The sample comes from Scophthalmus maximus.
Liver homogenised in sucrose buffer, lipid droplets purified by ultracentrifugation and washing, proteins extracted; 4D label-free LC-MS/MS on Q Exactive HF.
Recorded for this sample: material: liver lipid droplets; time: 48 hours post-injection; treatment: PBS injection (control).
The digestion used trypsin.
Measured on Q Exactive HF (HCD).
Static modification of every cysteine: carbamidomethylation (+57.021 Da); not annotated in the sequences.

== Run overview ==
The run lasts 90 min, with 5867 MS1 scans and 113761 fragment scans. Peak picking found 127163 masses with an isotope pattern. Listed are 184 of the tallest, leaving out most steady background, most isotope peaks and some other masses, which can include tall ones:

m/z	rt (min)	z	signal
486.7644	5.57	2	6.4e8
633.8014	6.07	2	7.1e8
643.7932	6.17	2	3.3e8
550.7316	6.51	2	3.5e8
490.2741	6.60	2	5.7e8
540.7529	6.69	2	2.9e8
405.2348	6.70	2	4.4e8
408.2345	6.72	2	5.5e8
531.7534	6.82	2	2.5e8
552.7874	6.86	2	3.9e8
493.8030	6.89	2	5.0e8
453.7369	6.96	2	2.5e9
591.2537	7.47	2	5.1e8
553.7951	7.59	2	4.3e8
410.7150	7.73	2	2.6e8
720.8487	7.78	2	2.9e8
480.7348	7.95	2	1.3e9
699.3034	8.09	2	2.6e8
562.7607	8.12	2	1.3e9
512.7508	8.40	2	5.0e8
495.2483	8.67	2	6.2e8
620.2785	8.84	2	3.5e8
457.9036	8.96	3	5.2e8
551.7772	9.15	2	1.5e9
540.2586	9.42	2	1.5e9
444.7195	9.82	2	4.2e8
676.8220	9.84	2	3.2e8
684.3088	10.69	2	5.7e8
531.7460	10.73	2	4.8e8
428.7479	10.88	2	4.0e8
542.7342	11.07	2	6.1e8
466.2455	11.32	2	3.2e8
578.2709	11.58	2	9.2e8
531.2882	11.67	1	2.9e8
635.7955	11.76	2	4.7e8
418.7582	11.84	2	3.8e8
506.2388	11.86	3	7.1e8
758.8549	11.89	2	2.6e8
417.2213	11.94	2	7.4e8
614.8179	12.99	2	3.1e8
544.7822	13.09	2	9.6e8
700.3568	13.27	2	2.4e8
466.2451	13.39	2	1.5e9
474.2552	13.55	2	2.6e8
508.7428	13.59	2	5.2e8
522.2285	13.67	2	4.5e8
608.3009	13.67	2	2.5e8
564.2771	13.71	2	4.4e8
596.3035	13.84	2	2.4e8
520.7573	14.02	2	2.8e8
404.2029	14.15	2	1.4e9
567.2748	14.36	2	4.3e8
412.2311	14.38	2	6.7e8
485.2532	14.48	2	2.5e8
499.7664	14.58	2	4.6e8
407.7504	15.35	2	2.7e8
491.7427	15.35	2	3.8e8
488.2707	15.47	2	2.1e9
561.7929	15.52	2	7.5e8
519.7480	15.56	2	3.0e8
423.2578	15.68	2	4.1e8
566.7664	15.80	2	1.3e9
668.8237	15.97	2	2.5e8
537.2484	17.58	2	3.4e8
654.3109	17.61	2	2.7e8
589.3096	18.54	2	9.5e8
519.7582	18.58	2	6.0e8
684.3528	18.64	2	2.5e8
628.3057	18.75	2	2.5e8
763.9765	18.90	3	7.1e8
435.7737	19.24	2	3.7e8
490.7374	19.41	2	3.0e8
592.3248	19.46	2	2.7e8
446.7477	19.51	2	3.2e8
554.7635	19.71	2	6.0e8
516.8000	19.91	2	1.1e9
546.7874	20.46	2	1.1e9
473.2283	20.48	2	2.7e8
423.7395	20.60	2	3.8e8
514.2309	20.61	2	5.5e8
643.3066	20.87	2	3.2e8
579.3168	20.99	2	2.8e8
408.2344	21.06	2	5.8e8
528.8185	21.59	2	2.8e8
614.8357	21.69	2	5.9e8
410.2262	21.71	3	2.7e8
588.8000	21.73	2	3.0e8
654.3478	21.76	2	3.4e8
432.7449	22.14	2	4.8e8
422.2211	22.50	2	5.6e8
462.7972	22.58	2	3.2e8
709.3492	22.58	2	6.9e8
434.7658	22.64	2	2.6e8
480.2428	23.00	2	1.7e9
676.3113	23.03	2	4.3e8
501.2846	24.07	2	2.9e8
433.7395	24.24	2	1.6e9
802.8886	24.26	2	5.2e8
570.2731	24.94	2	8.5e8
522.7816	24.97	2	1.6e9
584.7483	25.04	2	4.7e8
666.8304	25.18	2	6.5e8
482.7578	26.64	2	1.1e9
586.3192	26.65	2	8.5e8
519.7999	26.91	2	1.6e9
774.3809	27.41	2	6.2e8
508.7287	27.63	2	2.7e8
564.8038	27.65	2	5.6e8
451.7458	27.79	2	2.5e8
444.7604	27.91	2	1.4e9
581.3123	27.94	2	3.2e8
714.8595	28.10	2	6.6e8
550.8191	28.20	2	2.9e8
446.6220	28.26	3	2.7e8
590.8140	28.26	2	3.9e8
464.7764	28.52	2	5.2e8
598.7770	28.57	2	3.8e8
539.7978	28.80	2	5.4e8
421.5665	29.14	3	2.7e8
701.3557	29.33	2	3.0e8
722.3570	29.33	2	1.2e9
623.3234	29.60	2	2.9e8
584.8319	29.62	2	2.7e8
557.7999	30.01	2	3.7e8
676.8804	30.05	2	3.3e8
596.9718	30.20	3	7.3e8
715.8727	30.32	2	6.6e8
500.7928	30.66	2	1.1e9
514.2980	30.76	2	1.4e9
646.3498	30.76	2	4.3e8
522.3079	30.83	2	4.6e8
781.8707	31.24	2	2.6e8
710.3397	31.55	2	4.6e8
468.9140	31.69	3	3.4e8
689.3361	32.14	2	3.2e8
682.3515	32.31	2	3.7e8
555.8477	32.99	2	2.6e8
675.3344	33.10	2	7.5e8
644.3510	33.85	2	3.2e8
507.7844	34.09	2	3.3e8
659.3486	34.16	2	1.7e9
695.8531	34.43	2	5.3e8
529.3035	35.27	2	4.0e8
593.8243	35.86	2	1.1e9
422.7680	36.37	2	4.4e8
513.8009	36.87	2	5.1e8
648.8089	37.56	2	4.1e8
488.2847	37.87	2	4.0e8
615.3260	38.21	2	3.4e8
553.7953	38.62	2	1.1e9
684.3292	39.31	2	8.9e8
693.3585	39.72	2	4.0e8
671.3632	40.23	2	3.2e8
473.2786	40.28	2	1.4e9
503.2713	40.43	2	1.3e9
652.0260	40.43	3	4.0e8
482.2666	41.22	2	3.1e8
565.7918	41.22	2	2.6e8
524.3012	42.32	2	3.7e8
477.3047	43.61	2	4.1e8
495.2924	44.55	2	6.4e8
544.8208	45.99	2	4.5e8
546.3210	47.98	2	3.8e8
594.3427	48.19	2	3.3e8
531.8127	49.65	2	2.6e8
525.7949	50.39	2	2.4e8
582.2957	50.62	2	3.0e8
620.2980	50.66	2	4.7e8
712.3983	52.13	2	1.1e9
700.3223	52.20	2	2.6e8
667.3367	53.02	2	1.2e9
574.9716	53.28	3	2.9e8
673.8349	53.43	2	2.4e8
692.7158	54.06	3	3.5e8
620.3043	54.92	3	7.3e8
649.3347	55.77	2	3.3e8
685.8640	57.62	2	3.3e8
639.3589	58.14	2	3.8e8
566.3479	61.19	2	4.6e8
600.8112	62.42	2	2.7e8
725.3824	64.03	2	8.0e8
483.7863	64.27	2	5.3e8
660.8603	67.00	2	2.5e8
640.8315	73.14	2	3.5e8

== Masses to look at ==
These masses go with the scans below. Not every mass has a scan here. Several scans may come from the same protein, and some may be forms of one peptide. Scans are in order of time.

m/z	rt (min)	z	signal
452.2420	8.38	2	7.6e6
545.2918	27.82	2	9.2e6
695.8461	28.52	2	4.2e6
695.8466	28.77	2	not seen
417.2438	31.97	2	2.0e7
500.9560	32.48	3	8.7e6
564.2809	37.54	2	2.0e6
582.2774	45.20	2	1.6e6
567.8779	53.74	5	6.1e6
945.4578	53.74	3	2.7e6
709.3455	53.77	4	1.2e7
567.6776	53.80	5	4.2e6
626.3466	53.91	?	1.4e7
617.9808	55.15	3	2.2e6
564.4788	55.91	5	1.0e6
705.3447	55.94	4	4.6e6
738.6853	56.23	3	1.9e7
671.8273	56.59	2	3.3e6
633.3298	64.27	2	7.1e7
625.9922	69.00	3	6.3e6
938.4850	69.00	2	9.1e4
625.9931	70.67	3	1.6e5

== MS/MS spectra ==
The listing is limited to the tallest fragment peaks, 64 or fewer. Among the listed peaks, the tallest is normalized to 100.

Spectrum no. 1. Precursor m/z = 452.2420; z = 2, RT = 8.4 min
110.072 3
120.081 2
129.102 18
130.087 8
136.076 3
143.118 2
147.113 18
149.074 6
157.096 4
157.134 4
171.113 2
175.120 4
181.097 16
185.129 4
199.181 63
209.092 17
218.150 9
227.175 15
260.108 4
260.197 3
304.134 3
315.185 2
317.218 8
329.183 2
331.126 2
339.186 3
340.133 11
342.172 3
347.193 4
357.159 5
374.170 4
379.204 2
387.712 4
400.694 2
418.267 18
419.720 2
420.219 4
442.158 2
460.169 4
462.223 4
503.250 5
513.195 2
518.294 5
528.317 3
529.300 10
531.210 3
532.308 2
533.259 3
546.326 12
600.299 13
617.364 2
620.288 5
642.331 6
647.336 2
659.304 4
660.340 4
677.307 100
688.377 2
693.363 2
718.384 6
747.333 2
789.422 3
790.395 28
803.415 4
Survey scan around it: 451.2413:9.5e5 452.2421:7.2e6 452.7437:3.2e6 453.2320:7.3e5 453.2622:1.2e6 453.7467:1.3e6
First choice: LLGSADEAK
Match confidence: 99%
Assignments: 129.102 [y1-H2O], 130.087 [y1-NH3], 143.118 [int(LG-CO)], 147.113 [y1], 171.113 [int(LG)], 199.181 [a2], 218.150 [y2], 227.175 [b2], 329.183 [y3-H2O], 331.126 [int(GSAD)], 347.193 [y3], 462.223 [y4], 533.259 [y5], 620.288 [y6], 659.304 [y7-H2O], 677.307 [y7], 790.395 [y8]

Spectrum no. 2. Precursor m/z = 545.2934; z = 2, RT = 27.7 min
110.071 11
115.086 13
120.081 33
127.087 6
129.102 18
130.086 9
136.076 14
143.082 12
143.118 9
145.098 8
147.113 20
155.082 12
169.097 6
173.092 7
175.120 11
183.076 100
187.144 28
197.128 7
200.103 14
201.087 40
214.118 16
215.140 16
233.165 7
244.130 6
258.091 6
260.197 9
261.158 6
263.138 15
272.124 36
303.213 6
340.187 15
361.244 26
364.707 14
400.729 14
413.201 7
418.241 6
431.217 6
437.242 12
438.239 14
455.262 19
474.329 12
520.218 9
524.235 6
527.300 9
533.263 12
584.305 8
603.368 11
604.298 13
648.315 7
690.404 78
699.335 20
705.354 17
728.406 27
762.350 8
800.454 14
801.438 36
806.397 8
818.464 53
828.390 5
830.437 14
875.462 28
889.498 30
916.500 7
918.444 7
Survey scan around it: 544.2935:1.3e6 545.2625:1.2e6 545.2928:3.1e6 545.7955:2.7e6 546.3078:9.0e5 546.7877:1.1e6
First choice: (ac)-SAAQSEITLK
Match confidence: 99%
Assignments: 115.086 [int(AA-CO)], 129.102 [y1-H2O], 130.086 [y1-NH3], 143.082 [int(AA)], 147.113 [y1], 173.092 [a2], 183.076 [b2-H2O], 187.144 [int(IT-CO)], 197.128 [int(IT-H2O)], 200.103 [int(AQ)], 201.087 [b2], 215.140 [int(IT)], 244.130 [a3], 260.197 [y2], 272.124 [b3], 361.244 [y3], 400.729 [y7-H2O++], 431.217 [int(SEIT)], 474.329 [y4], 603.368 [y5], 690.404 [y6], 800.454 [y7-H2O], 801.438 [y7-NH3], 818.464 [y7], 889.498 [y8]

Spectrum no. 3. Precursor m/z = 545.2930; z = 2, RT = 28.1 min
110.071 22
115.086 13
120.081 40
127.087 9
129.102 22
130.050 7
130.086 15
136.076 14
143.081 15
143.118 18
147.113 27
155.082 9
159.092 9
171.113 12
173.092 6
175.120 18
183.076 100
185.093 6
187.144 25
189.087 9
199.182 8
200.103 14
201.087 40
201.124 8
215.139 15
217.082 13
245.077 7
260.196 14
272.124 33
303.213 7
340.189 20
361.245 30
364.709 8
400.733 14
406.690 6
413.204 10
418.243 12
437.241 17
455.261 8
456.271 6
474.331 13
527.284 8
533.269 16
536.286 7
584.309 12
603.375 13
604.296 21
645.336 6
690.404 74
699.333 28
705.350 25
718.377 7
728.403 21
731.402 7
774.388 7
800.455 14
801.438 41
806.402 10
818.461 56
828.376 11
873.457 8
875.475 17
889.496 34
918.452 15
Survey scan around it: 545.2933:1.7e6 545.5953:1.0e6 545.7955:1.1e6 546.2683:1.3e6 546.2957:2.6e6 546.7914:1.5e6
The same precursor as scan 2 and at about the same time. Recurring here: scan 2's y1, y2, y3, y4, y5, y6, y7 and y8.
First choice: (ac)-SAAQSEITLK
Match confidence: 99%
Assignments: 115.086 [int(AA-CO)], 129.102 [y1-H2O], 130.050 [b1], 130.086 [y1-NH3], 143.081 [int(AA)], 147.113 [y1], 173.092 [a2], 183.076 [b2-H2O], 187.144 [int(IT-CO)], 189.087 [int(SE-CO)], 200.103 [int(AQ)], 201.087 [b2], 215.139 [int(IT)], 217.082 [int(SE)], 260.196 [y2], 272.124 [b3], 361.245 [y3], 400.733 [y7-H2O++], 474.331 [y4], 536.286 [prec-H2O++], 603.375 [y5], 690.404 [y6], 800.455 [y7-H2O], 801.438 [y7-NH3], 818.461 [y7], 889.496 [y8]

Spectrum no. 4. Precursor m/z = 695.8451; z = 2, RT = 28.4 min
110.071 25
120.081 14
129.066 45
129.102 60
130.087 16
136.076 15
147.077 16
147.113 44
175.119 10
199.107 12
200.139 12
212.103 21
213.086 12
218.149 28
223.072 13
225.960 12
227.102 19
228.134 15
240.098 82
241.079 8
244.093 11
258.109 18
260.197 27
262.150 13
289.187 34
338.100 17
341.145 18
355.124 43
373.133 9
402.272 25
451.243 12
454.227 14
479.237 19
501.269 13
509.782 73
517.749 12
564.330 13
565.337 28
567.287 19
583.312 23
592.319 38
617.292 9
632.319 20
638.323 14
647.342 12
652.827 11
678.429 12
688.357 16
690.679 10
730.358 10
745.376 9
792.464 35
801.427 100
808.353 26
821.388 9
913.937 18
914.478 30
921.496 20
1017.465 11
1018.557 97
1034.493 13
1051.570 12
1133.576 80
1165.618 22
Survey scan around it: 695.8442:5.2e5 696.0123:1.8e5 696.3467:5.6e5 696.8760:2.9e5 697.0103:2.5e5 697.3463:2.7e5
First choice: EQDPENLYLAAK
Match confidence: 99%
Assignments: 129.102 [y1-H2O], 130.087 [y1-NH3], 136.076 [immonium Y], 147.113 [y1], 199.107 [int(PE-CO)], 200.139 [y2-H2O], 213.086 [int(DP)], 218.149 [y2], 227.102 [int(PE)], 228.134 [int(NL)], 240.098 [b2-H2O], 241.079 [b2-NH3], 244.093 [int(QD)], 258.109 [b2], 289.187 [y3], 341.145 [int(QDP)], 355.124 [b3-H2O], 373.133 [b3], 402.272 [y4], 454.227 [int(PENL)], 501.269 [y9-NH3++], 509.782 [y9++], 565.337 [y5], 567.287 [y10++], 617.292 [int(PENLY)], 678.429 [y6], 792.464 [y7], 808.353 [b7-H2O], 921.496 [y8], 1018.557 [y9], 1133.576 [y10]

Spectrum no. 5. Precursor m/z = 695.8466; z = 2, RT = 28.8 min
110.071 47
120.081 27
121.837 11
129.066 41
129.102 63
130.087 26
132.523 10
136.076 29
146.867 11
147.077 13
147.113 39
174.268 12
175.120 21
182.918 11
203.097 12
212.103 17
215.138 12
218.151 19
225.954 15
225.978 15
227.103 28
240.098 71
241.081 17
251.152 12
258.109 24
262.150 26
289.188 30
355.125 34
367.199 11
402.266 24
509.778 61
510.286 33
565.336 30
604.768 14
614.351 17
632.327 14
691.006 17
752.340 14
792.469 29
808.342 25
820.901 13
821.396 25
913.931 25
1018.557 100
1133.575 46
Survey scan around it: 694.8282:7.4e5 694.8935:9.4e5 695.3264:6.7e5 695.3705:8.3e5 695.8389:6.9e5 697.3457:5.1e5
The same precursor as scan 4 and at about the same time. Recurring here: scan 4's y2, y3, y4, y5, y7, y9, y9++ and y10.
First choice: EQDPENLYLAAK
Match confidence: 99%
Assignments: 129.102 [y1-H2O], 130.087 [y1-NH3], 136.076 [immonium Y], 147.113 [y1], 218.151 [y2], 227.103 [int(PE)], 240.098 [b2-H2O], 241.081 [b2-NH3], 258.109 [b2], 289.188 [y3], 355.125 [b3-H2O], 402.266 [y4], 509.778 [y9++], 565.336 [y5], 792.469 [y7], 808.342 [b7-H2O], 1018.557 [y9], 1133.575 [y10]

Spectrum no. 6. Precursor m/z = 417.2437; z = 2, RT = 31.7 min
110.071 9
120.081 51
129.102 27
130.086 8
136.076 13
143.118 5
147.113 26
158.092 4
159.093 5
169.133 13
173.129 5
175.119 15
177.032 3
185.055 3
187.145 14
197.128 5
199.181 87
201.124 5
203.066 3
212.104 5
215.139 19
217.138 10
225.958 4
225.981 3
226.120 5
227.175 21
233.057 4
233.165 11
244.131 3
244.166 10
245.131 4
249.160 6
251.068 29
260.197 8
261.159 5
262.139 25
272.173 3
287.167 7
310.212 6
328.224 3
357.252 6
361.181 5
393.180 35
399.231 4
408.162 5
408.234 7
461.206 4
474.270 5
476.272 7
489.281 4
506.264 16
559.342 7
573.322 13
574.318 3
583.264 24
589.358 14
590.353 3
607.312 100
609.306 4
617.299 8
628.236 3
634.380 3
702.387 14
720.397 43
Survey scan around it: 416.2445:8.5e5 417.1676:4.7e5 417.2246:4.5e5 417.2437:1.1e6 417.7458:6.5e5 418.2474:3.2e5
First choice: LLTLMDK
Match confidence: 95%
Assignments: 129.102 [y1-H2O], 130.086 [y1-NH3], 147.113 [y1], 187.145 [int(LT-CO)], 197.128 [int(LT-H2O)], 199.181 [a2], 215.139 [int(LT)], 217.138 [int(LM-CO)], 227.175 [b2], 244.131 [y2-H2O], 245.131 [int(LM)], 262.139 [y2], 310.212 [b3-H2O], 328.224 [b3], 393.180 [y3], 408.234 [prec-H2O++], 461.206 [int(TLMD)], 506.264 [y4], 607.312 [y5], 702.387 [y6-H2O], 720.397 [y6]

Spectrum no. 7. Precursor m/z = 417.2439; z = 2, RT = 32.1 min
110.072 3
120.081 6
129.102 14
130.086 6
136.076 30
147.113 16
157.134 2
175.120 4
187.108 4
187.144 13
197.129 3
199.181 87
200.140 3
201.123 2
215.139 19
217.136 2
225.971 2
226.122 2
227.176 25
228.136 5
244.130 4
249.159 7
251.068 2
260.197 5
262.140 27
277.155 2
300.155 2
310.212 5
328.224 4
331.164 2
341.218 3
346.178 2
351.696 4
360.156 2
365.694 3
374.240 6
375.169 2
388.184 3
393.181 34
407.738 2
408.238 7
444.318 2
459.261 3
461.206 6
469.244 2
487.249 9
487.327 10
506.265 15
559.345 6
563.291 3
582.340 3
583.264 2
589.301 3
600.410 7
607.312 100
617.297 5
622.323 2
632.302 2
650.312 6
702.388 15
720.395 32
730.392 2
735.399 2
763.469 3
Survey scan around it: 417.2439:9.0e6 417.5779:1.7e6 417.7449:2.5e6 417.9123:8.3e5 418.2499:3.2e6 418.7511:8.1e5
Same precursor as scan 6 and at about the same time. Shared peaks include that scan's b2, b3, y1, y2, y3, y4, y5 and y6.
First choice: LLTLMDK
Match confidence: 95%
Assignments: 129.102 [y1-H2O], 130.086 [y1-NH3], 147.113 [y1], 187.144 [int(LT-CO)], 197.129 [int(LT-H2O)], 199.181 [a2], 215.139 [int(LT)], 227.176 [b2], 244.130 [y2-H2O], 262.140 [y2], 310.212 [b3-H2O], 328.224 [b3], 346.178 [int(TLM)], 351.696 [y6-H2O++], 375.169 [y3-H2O], 393.181 [y3], 408.238 [prec-H2O++], 459.261 [int(LTLM)], 461.206 [int(TLMD)], 506.265 [y4], 589.301 [y5-H2O], 607.312 [y5], 702.388 [y6-H2O], 720.395 [y6]

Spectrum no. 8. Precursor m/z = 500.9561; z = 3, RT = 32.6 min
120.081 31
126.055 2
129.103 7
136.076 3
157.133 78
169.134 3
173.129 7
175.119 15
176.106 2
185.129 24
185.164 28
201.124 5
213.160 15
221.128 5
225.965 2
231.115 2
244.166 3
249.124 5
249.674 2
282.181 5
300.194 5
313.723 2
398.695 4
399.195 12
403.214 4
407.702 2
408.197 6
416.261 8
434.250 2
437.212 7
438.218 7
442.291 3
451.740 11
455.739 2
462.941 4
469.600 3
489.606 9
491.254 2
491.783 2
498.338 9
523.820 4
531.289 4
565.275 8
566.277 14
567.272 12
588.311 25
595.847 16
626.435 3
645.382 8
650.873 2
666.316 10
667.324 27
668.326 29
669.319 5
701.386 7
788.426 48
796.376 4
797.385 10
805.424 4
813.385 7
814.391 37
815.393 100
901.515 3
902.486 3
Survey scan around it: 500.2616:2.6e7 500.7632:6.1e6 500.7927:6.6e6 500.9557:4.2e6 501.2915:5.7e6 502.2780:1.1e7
First choice: NPVGSYSGIKPLIR
Match confidence: 90%
Assignments: 136.076 [immonium Y], 175.119 [y1], 249.674 [y4++], 313.723 [y5++], 437.212 [b5-H2O], 442.291 [y8++], 462.941 [y13+++], 498.338 [y4], 523.820 [y9++], 595.847 [y11++], 626.435 [y5], 645.382 [y12++]
Apparently also in the isolation window: VLSIGDGIAR [z=2] - 213.160 [b2], 300.194 [b3], 416.261 [y4], 531.289 [y5], 588.311 [y6], 788.426 [y8], 901.515 [y9]

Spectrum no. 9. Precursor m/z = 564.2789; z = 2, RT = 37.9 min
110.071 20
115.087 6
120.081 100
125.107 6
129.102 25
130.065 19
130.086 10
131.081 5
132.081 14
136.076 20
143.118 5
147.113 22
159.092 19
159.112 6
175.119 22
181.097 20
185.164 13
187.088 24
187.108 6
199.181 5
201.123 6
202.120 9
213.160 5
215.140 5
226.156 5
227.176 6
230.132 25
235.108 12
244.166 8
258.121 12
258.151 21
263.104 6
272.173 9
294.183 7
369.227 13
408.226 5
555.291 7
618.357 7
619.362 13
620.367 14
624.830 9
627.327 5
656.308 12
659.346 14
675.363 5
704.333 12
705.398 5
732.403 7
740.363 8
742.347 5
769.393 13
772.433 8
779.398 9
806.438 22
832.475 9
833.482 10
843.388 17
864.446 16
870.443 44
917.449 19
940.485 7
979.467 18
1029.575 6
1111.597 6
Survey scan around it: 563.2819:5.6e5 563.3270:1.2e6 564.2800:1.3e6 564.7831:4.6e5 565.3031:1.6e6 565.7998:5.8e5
First choice: AWTLM(ox)QFSK
Match confidence: 98%
Assignments: 120.081 [immonium F], 129.102 [y1-H2O], 130.086 [y1-NH3], 147.113 [y1], 159.092 [immonium W], 230.132 [a2], 258.121 [b2], 555.291 [b5-CH4SO], 656.308 [y5], 705.398 [y6-CH4SO], 769.393 [y6], 806.438 [y7-CH4SO], 870.443 [y7], 917.449 [b8-CH4SO]

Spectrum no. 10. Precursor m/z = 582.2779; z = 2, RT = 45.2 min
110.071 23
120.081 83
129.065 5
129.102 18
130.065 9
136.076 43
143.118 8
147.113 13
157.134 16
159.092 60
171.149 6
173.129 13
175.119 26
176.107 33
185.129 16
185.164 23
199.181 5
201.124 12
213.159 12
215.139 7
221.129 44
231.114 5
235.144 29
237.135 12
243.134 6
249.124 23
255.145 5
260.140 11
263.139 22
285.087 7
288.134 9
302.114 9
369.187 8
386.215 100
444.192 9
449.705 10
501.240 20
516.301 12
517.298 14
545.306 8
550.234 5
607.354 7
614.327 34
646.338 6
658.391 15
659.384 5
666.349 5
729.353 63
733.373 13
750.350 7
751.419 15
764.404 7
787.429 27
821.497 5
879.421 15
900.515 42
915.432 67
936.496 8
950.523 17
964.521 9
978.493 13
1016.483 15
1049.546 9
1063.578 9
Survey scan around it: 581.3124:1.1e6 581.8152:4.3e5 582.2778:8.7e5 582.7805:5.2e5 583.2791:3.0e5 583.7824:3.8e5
First choice: FTWDLDPNR
Match confidence: 99%
Assignments: 120.081 [immonium F], 159.092 [immonium W], 175.119 [y1], 221.129 [a2], 231.114 [b2-H2O], 249.124 [b2], 260.140 [int(TW-CO)], 288.134 [int(TW)], 302.114 [int(WD)], 369.187 [y3-NH3], 386.215 [y3], 449.705 [y7-NH3++], 501.240 [y4], 550.234 [b4], 614.327 [y5], 729.353 [y6], 915.432 [y7], 1016.483 [y8]

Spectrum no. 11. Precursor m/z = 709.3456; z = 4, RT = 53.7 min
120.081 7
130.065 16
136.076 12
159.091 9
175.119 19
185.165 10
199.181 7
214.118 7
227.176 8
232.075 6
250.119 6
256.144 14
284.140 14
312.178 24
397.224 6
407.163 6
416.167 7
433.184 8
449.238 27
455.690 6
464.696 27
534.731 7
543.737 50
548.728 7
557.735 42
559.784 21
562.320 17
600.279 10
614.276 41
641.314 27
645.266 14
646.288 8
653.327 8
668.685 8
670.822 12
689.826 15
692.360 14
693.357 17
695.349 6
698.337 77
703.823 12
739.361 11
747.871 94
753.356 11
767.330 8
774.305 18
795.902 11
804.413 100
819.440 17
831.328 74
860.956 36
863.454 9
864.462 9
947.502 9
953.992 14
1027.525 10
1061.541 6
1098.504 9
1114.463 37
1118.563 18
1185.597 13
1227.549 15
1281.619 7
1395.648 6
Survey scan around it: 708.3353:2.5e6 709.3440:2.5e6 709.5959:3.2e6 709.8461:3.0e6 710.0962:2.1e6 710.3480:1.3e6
First choice: M(ox)REPDEGPWLLVNYGNQAWLHHR
Match confidence: 99%
Assignments: 136.076 [immonium Y], 159.091 [immonium W], 175.119 [y1], 199.181 [int(LL-CO)], 214.118 [int(VN)], 227.176 [int(LL)], 256.144 [int(PW-CO)], 284.140 [int(PW)], 312.178 [y2], 397.224 [int(PWL)], 407.163 [b7-H2O++], 416.167 [b7++], 433.184 [b3], 449.238 [y3], 455.690 [b8-H2O++], 464.696 [b8++], 548.728 [b9-H2O++], 557.735 [b9++], 559.784 [y9++], 562.320 [y4], 614.276 [b10++], 641.314 [y10++], 645.266 [b5], 668.685 [y16+++], 670.822 [b11++], 689.826 [y11-NH3++], 698.337 [y11++], 739.361 [y12-NH3++], 747.871 [y12++], 767.330 [b7-CH4SO], 774.305 [b6], 795.902 [y13-NH3++], 804.413 [y13++], 819.440 [y6], 831.328 [b7], 860.956 [y14++], 947.502 [y7], 953.992 [y15++], 1061.541 [y8], 1114.463 [b9], 1118.563 [y9], 1227.549 [b10], 1281.619 [y10], 1395.648 [y11]

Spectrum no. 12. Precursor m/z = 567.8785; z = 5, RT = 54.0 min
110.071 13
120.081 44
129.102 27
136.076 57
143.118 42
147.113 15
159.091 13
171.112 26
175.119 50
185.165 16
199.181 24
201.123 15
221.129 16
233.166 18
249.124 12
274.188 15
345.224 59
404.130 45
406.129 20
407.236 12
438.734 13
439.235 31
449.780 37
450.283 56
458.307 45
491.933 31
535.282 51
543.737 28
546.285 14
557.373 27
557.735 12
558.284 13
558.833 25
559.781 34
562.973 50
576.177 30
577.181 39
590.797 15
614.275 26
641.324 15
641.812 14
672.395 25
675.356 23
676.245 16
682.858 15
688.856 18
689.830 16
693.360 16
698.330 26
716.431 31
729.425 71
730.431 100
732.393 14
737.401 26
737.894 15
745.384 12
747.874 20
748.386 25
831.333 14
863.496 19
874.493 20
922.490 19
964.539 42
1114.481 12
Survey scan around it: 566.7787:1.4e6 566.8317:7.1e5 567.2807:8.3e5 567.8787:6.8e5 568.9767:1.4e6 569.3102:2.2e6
First choice: M(ox)REPDEGPWLLVNYGNQAWLHHR isolated at M+1
Match confidence: 80%
Not ruled out: MREP(ox)DEGPWLLVNYGNQAWLHHR isolated at M+1 - 10%
These differ only in where the modification sits.
Assignments under the best match: 110.071 [immonium H], 136.076 [immonium Y], 159.091 [immonium W], 175.119 [y1], 557.735 [b9++], 559.781 [y9++], 614.275 [b10++], 641.324 [y10++], 689.830 [y11-NH3++], 698.330 [y11++], 747.874 [y12++], 748.386 [y5], 831.333 [b7], 1114.481 [b9]

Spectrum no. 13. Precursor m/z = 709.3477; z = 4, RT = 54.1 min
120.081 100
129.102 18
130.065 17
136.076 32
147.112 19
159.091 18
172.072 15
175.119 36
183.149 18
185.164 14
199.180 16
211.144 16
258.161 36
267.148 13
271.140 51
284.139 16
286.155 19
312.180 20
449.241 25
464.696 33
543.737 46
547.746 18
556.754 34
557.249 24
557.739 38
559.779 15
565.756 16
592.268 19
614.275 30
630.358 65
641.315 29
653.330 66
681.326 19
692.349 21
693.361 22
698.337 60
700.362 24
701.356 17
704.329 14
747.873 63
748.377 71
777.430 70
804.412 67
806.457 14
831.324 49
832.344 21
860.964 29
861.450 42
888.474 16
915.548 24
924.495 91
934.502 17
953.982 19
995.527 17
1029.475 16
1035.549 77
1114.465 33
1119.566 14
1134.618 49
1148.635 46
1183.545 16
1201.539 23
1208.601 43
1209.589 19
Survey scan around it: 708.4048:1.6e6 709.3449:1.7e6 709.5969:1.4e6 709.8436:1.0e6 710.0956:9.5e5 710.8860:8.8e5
Same precursor as scan 11 and at about the same time. The peaks in common include that scan's y3, y9++, y10++, y11++, y12++, y13++, y14++ and y15++.
First choice: M(ox)REPDEGPWLLVNYGNQAWLHHR
Match confidence: 99%
Assignments: 136.076 [immonium Y], 159.091 [immonium W], 175.119 [y1], 312.180 [y2], 449.241 [y3], 464.696 [b8++], 557.739 [b9++], 559.779 [y9++], 614.275 [b10++], 641.315 [y10++], 698.337 [y11++], 747.873 [y12++], 748.377 [y12++ isotope], 804.412 [y13++], 831.324 [b7], 860.964 [y14++], 953.982 [y15++], 1114.465 [b9]

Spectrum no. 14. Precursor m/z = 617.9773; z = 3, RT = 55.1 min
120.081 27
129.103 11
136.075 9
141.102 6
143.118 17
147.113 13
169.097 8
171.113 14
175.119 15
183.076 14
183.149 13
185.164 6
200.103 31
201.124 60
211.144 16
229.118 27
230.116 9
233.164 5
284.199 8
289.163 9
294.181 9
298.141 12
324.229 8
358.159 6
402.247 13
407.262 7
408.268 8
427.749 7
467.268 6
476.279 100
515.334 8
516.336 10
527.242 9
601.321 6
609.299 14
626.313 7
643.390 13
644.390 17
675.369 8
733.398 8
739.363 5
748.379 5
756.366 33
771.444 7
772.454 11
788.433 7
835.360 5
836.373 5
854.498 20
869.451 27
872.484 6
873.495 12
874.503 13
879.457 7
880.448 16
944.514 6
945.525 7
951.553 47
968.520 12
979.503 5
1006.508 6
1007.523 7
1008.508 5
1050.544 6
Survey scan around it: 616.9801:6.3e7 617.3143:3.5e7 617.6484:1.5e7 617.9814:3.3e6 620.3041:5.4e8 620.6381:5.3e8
First choice: DLEPAETQVLFNNYAK
Match confidence: 90%
Assignments: 120.081 [immonium F], 129.103 [y1-H2O], 136.075 [immonium Y], 147.113 [y1], 201.124 [a2], 229.118 [b2], 298.141 [int(EPA)], 358.159 [b3], 527.242 [int(PAETQ)], 609.299 [y5], 626.313 [int(PAETQV)], 739.363 [y13-NH3++], 756.366 [y6], 869.451 [y7], 968.520 [y8]

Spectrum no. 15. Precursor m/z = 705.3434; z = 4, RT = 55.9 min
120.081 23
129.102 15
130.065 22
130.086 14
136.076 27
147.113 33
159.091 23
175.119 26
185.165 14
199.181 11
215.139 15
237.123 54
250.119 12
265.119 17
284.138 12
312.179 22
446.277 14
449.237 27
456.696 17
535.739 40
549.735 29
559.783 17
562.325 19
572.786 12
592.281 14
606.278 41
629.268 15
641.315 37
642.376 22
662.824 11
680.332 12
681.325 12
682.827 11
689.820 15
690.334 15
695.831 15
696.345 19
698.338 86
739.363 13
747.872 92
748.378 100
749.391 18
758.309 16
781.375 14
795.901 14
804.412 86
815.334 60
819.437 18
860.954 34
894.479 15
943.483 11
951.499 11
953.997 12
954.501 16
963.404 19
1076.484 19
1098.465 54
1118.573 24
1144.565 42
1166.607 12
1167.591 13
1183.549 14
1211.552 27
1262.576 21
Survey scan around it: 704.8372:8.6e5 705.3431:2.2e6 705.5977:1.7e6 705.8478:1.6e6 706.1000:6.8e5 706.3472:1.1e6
Compared with scan 11, the neutral mass is about 16.01 Da lighter. Recurring here: that scan's y9, y9++, y10++, y11++, y12++, y13++, y14++ and y15++. Shifted by that mass, divided by the ion's charge: scan 11's b5 to 629.268, b6 to 758.309, b7 to 815.334, b8++ to 456.696, b9 to 1098.465.
First choice: MREPDEGPWLLVNYGNQAWLHHR
Match confidence: 99%
Assignments: 136.076 [immonium Y], 159.091 [immonium W], 175.119 [y1], 284.138 [int(PW)], 312.179 [y2], 449.237 [y3], 456.696 [b8++], 549.735 [b9++], 559.783 [y9++], 562.325 [y4], 606.278 [b10++], 629.268 [b5], 641.315 [y10++], 662.824 [b11++], 689.820 [y11-NH3++], 698.338 [y11++], 739.363 [y12-NH3++], 747.872 [y12++], 748.378 [y12++ isotope], 758.309 [b6], 795.901 [y13-NH3++], 804.412 [y13++], 815.334 [b7], 819.437 [y6], 860.954 [y14++], 953.997 [y15++], 954.501 [y15++ isotope], 1098.465 [b9], 1118.573 [y9], 1144.565 [y19-NH3++], 1183.549 [a10], 1211.552 [b10]

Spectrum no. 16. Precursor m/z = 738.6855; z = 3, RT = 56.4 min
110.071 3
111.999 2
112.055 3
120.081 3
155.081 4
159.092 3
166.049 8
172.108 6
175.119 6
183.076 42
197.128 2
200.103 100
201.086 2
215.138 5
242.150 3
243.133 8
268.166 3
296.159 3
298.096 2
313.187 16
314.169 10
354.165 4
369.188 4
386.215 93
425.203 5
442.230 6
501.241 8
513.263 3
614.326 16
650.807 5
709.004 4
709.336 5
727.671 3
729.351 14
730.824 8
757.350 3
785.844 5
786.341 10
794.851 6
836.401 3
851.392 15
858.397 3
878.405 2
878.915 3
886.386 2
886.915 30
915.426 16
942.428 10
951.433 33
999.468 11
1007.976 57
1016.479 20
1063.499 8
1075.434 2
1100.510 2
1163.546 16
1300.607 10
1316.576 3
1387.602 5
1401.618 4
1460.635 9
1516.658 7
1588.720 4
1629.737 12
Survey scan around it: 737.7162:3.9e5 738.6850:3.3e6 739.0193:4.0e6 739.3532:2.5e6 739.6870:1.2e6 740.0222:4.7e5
Against scan 10, this peptide measures about 1050.49 Da heavier. Recurring here: scan 10's y1, y3, y4, y5, y6, y7 and y8.
First choice: AQLEALQCHFTWDLDPNR
Match confidence: 99%
Assignments: 110.071 [immonium H], 120.081 [immonium F], 159.092 [immonium W], 172.108 [a2], 175.119 [y1], 183.076 [b2-NH3], 200.103 [b2], 201.086 [int(EA)], 215.138 [int(LE-CO)], 242.150 [int(QL)], 243.133 [int(LE)], 296.159 [b3-NH3], 298.096 [int(CH)], 313.187 [b3], 314.169 [int(LEA)], 369.188 [y3-NH3], 386.215 [y3], 425.203 [b4-NH3], 442.230 [b4], 501.241 [y4], 513.263 [b5], 614.326 [y5], 650.807 [y10++], 729.351 [y6], 730.824 [y11++], 785.844 [y12-H2O++], 786.341 [y12-NH3++], 794.851 [y12++], 851.392 [y13++], 878.405 [y14-NH3++], 886.915 [y14++], 915.426 [y7], 942.428 [y15-H2O++], 951.433 [y15++], 1007.976 [y16++], 1016.479 [y8], 1063.499 [y17-NH3++], 1163.546 [y9], 1300.607 [y10], 1460.635 [y11]

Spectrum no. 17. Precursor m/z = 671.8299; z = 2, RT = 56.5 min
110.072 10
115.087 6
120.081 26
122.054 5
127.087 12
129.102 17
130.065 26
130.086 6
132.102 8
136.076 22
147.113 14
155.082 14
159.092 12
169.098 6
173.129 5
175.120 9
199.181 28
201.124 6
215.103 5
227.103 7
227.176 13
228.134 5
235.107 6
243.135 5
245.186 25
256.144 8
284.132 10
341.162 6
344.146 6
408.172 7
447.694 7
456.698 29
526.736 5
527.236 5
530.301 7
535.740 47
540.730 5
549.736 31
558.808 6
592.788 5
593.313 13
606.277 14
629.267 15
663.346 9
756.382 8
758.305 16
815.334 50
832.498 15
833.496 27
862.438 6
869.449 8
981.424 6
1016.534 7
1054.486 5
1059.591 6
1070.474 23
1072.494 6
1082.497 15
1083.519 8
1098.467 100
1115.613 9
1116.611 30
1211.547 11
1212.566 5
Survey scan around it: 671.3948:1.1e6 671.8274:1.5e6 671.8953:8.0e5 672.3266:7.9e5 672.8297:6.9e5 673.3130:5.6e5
Relative to scan 15, the neutral mass is about 1475.70 Da lighter. Shared peaks include scan 15's b5, b6, b7, b8++, b9, b9++, b10 and b10++.
First choice: MREPDEGPWLL
Match confidence: 99%
Assignments: 132.102 [y1], 159.092 [immonium W], 227.176 [y2-H2O], 245.186 [y2], 341.162 [int(GPW)], 408.172 [b7++], 447.694 [b8-H2O++], 456.698 [b8++], 540.730 [b9-H2O++], 549.736 [b9++], 606.277 [b10++], 629.267 [b5], 758.305 [b6], 815.334 [b7], 1070.474 [a9], 1098.467 [b9], 1211.547 [b10]

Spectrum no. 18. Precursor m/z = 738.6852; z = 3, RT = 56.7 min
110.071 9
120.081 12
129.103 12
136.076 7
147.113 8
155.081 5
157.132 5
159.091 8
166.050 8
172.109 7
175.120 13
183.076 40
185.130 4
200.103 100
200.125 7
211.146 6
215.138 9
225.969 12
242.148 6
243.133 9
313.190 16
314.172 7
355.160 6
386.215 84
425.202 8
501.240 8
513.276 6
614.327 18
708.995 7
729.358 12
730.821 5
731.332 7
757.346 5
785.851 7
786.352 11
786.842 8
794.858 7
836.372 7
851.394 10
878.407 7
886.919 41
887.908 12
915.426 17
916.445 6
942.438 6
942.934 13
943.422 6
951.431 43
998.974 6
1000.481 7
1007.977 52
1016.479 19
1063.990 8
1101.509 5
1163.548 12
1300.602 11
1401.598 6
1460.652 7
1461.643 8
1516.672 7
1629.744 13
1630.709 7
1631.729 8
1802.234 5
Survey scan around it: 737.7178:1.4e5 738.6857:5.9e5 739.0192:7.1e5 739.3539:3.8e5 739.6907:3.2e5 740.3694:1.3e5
Same precursor as scan 16 and at about the same time. The peaks in common include that scan's y10, y11, y11++, y12++, y13++, y14++, y15++ and y16++.
First choice: AQLEALQCHFTWDLDPNR
Match confidence: 99%
Assignments: 110.071 [immonium H], 120.081 [immonium F], 157.132 [int(AL-CO)], 159.091 [immonium W], 172.109 [a2], 175.120 [y1], 183.076 [b2-NH3], 185.130 [int(AL)], 200.103 [b2], 215.138 [int(LE-CO)], 242.148 [int(QL)], 243.133 [int(LE)], 313.190 [b3], 314.172 [int(LEA)], 386.215 [y3], 425.202 [b4-NH3], 501.240 [y4], 513.276 [b5], 614.327 [y5], 729.358 [y6], 730.821 [y11++], 785.851 [y12-H2O++], 786.352 [y12-NH3++], 794.858 [y12++], 851.394 [y13++], 878.407 [y14-NH3++], 886.919 [y14++], 915.426 [y7], 942.438 [y15-H2O++], 942.934 [y15-NH3++], 951.431 [y15++], 998.974 [y16-H2O++], 1007.977 [y16++], 1016.479 [y8], 1163.548 [y9], 1300.602 [y10], 1460.652 [y11], 1461.643 [y11 isotope]

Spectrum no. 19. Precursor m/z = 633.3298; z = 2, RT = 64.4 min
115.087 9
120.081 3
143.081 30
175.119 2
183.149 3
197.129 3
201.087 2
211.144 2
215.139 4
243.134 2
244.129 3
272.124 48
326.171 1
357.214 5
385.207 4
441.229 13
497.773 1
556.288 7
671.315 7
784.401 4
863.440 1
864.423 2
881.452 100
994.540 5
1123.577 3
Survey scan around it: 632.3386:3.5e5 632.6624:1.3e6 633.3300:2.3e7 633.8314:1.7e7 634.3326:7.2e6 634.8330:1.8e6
First choice: AAEIPIDSFFR
Match confidence: 99%
Assignments: 115.087 [a2], 120.081 [immonium F], 143.081 [b2], 175.119 [y1], 183.149 [int(IP-CO)], 201.087 [int(AE)], 211.144 [int(IP)], 215.139 [int(EI-CO)], 243.134 [int(EI)], 244.129 [a3], 272.124 [b3], 326.171 [int(PID)], 357.214 [a4], 385.207 [b4], 441.229 [y7++], 497.773 [y8++], 556.288 [y4], 671.315 [y5], 784.401 [y6], 863.440 [y7-H2O], 864.423 [y7-NH3], 881.452 [y7], 994.540 [y8], 1123.577 [y9]

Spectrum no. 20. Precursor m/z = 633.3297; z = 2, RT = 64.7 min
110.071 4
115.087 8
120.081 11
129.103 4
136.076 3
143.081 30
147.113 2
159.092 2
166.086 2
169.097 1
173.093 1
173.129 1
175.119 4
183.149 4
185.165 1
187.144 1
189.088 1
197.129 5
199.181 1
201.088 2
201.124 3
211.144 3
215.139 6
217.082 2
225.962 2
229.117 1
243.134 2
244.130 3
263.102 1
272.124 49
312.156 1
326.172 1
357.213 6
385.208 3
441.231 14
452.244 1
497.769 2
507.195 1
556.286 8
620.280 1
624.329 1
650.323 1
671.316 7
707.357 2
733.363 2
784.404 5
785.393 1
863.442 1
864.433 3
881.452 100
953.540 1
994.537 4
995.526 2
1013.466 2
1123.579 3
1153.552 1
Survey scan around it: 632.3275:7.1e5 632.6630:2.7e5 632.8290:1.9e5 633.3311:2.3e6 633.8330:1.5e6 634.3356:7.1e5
The same precursor as scan 19 and at about the same time. Recurring here: that scan's y4, y5, y6, y7, y7++, y8, y8++ and y9.
First choice: AAEIPIDSFFR
Match confidence: 99%
Assignments: 115.087 [a2], 120.081 [immonium F], 143.081 [b2], 173.093 [int(AE-CO)], 175.119 [y1], 183.149 [int(IP-CO)], 201.088 [int(AE)], 201.124 [int(ID-CO)], 211.144 [int(IP)], 215.139 [int(EI-CO)], 229.117 [int(ID)], 243.134 [int(EI)], 244.130 [a3], 272.124 [b3], 326.172 [int(PID)], 357.213 [a4], 385.208 [b4], 441.231 [y7++], 497.769 [y8++], 556.286 [y4], 624.329 [prec-H2O++], 671.316 [y5], 784.404 [y6], 863.442 [y7-H2O], 864.433 [y7-NH3], 881.452 [y7], 994.537 [y8], 1123.579 [y9]

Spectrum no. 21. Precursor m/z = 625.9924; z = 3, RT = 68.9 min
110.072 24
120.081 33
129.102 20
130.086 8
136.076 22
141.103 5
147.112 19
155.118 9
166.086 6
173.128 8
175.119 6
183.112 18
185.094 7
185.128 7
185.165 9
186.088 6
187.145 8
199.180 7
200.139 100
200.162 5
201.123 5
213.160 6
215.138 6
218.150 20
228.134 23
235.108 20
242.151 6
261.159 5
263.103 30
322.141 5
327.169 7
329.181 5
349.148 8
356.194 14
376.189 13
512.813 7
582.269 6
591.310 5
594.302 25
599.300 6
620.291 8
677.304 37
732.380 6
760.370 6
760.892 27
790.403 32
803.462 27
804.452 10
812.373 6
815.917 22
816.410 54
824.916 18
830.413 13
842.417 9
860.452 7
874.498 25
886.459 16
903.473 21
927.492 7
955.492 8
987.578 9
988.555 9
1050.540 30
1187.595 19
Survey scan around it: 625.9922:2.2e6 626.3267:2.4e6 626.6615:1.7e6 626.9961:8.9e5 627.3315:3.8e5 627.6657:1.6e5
Compared with scan 1, the neutral mass is about 972.49 Da heavier. The peaks in common include that scan's y1, y2, y6, y7 and y8.
First choice: NLQGYIHFLLGSADEAK
Match confidence: 99%
Assignments: 110.072 [immonium H], 120.081 [immonium F], 129.102 [y1-H2O], 130.086 [y1-NH3], 136.076 [immonium Y], 147.112 [y1], 186.088 [int(QG)], 200.139 [a2], 201.123 [y2-NH3], 218.150 [y2], 228.134 [b2], 242.151 [int(LQ)], 261.159 [int(FL)], 329.181 [y3-H2O], 349.148 [int(QGY)], 356.194 [b3], 594.302 [y11++], 620.291 [y6], 677.304 [y7], 732.380 [y13++], 760.892 [y14++], 790.403 [y8], 815.917 [y15-H2O++], 816.410 [y15-NH3++], 824.916 [y15++], 886.459 [y9-NH3], 903.473 [y9], 955.492 [b8-H2O], 1050.540 [y10], 1187.595 [y11]

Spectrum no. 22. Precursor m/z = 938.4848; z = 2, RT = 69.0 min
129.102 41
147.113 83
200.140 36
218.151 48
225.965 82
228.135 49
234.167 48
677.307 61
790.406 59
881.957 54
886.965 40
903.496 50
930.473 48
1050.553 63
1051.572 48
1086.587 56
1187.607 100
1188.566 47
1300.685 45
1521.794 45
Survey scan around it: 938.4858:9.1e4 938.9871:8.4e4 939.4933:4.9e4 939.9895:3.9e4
The same neutral mass as scan 21, in a different charge state and at about the same time. Shared peaks include that scan's b2, y1, y2, y7, y8, y10 and y11.
First choice: NLQGYIHFLLGSADEAK
Match confidence: 99%
Assignments: 129.102 [y1-H2O], 147.113 [y1], 200.140 [a2], 218.151 [y2], 228.135 [b2], 677.307 [y7], 790.406 [y8], 903.496 [y9], 1050.553 [y10], 1086.587 [b9], 1187.607 [y11], 1300.685 [y12]

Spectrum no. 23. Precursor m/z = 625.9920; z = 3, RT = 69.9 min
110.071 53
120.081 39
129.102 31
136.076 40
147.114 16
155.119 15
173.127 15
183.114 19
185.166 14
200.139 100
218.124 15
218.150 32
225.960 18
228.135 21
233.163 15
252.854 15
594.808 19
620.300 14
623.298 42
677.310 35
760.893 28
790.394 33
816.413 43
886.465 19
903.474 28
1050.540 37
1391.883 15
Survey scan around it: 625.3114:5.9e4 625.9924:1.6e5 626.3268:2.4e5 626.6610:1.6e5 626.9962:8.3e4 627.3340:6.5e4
Same neutral mass as scan 22, at another charge. Shared peaks include that scan's b2, y1, y2, y7, y8 and y10.
First choice: NLQGYIHFLLGSADEAK
Match confidence: 99%
Assignments: 110.071 [immonium H], 120.081 [immonium F], 129.102 [y1-H2O], 136.076 [immonium Y], 147.114 [y1], 200.139 [a2], 218.150 [y2], 228.135 [b2], 620.300 [y6], 677.310 [y7], 760.893 [y14++], 790.394 [y8], 816.413 [y15-NH3++], 886.465 [y9-NH3], 903.474 [y9], 1050.540 [y10]

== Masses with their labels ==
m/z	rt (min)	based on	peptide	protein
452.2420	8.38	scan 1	LLGSADEAK	Interferon-inducible protein 56 (A0A2U9C330)
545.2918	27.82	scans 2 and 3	(ac)-SAAQSEITLK	Interferon-inducible protein 56 (A0A2U9C330)
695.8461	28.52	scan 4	EQDPENLYLAAK	a variant or close relative of Interferon-inducible protein 56 (A0A2U9C330)
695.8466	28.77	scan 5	EQDPENLYLAAK	a variant or close relative of Interferon-inducible protein 56 (A0A2U9C330)
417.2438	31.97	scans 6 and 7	LLTLMDK	Interferon-inducible protein 56 (A0A2U9C330)
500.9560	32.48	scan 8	NPVGSYSGIKPLIR	a variant or close relative of Interferon-inducible protein 56 (A0A2U9C330)
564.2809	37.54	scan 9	AWTLM(ox)QFSK	a variant or close relative of Interferon-inducible protein 56 (A0A2U9C330)
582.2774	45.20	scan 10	FTWDLDPNR	Interferon-inducible protein 56 (A0A2U9C330)
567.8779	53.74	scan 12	M(ox)REPDEGPWLLVNYGNQAWLHHR isolated at M+1 (site uncertain)	Interferon-inducible protein 56 (A0A2U9C330)
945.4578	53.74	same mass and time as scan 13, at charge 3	M(ox)REPDEGPWLLVNYGNQAWLHHR	Interferon-inducible protein 56 (A0A2U9C330)
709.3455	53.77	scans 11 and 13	M(ox)REPDEGPWLLVNYGNQAWLHHR	Interferon-inducible protein 56 (A0A2U9C330)
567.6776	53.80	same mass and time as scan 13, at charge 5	M(ox)REPDEGPWLLVNYGNQAWLHHR	Interferon-inducible protein 56 (A0A2U9C330)
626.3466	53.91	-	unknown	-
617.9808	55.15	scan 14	DLEPAETQVLFNNYAK	a variant or close relative of Interferon-inducible protein 56 (A0A2U9C330)
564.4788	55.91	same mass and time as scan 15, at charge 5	MREPDEGPWLLVNYGNQAWLHHR	Interferon-inducible protein 56 (A0A2U9C330)
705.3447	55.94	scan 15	MREPDEGPWLLVNYGNQAWLHHR	Interferon-inducible protein 56 (A0A2U9C330)
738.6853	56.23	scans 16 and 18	AQLEALQCHFTWDLDPNR	Interferon-inducible protein 56 (A0A2U9C330)
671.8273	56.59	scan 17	MREPDEGPWLL	Interferon-inducible protein 56 (A0A2U9C330)
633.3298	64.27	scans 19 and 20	AAEIPIDSFFR	a variant or close relative of Interferon-inducible protein 56 (A0A2U9C330)
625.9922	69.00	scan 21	NLQGYIHFLLGSADEAK	Interferon-inducible protein 56 (A0A2U9C330)
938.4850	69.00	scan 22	NLQGYIHFLLGSADEAK	Interferon-inducible protein 56 (A0A2U9C330)
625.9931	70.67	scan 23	NLQGYIHFLLGSADEAK	Interferon-inducible protein 56 (A0A2U9C330)

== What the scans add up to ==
- Scans 1, 2, 3, 4, 5, 6, 7, 8, 9, 10, 11, 12, 13, 14, 15, 16, 17, 18, 19, 20, 21, 22 and 23: 13 peptides of Interferon-inducible protein 56 (SMAX5B_009236, A0A2U9C330) or of its close relatives.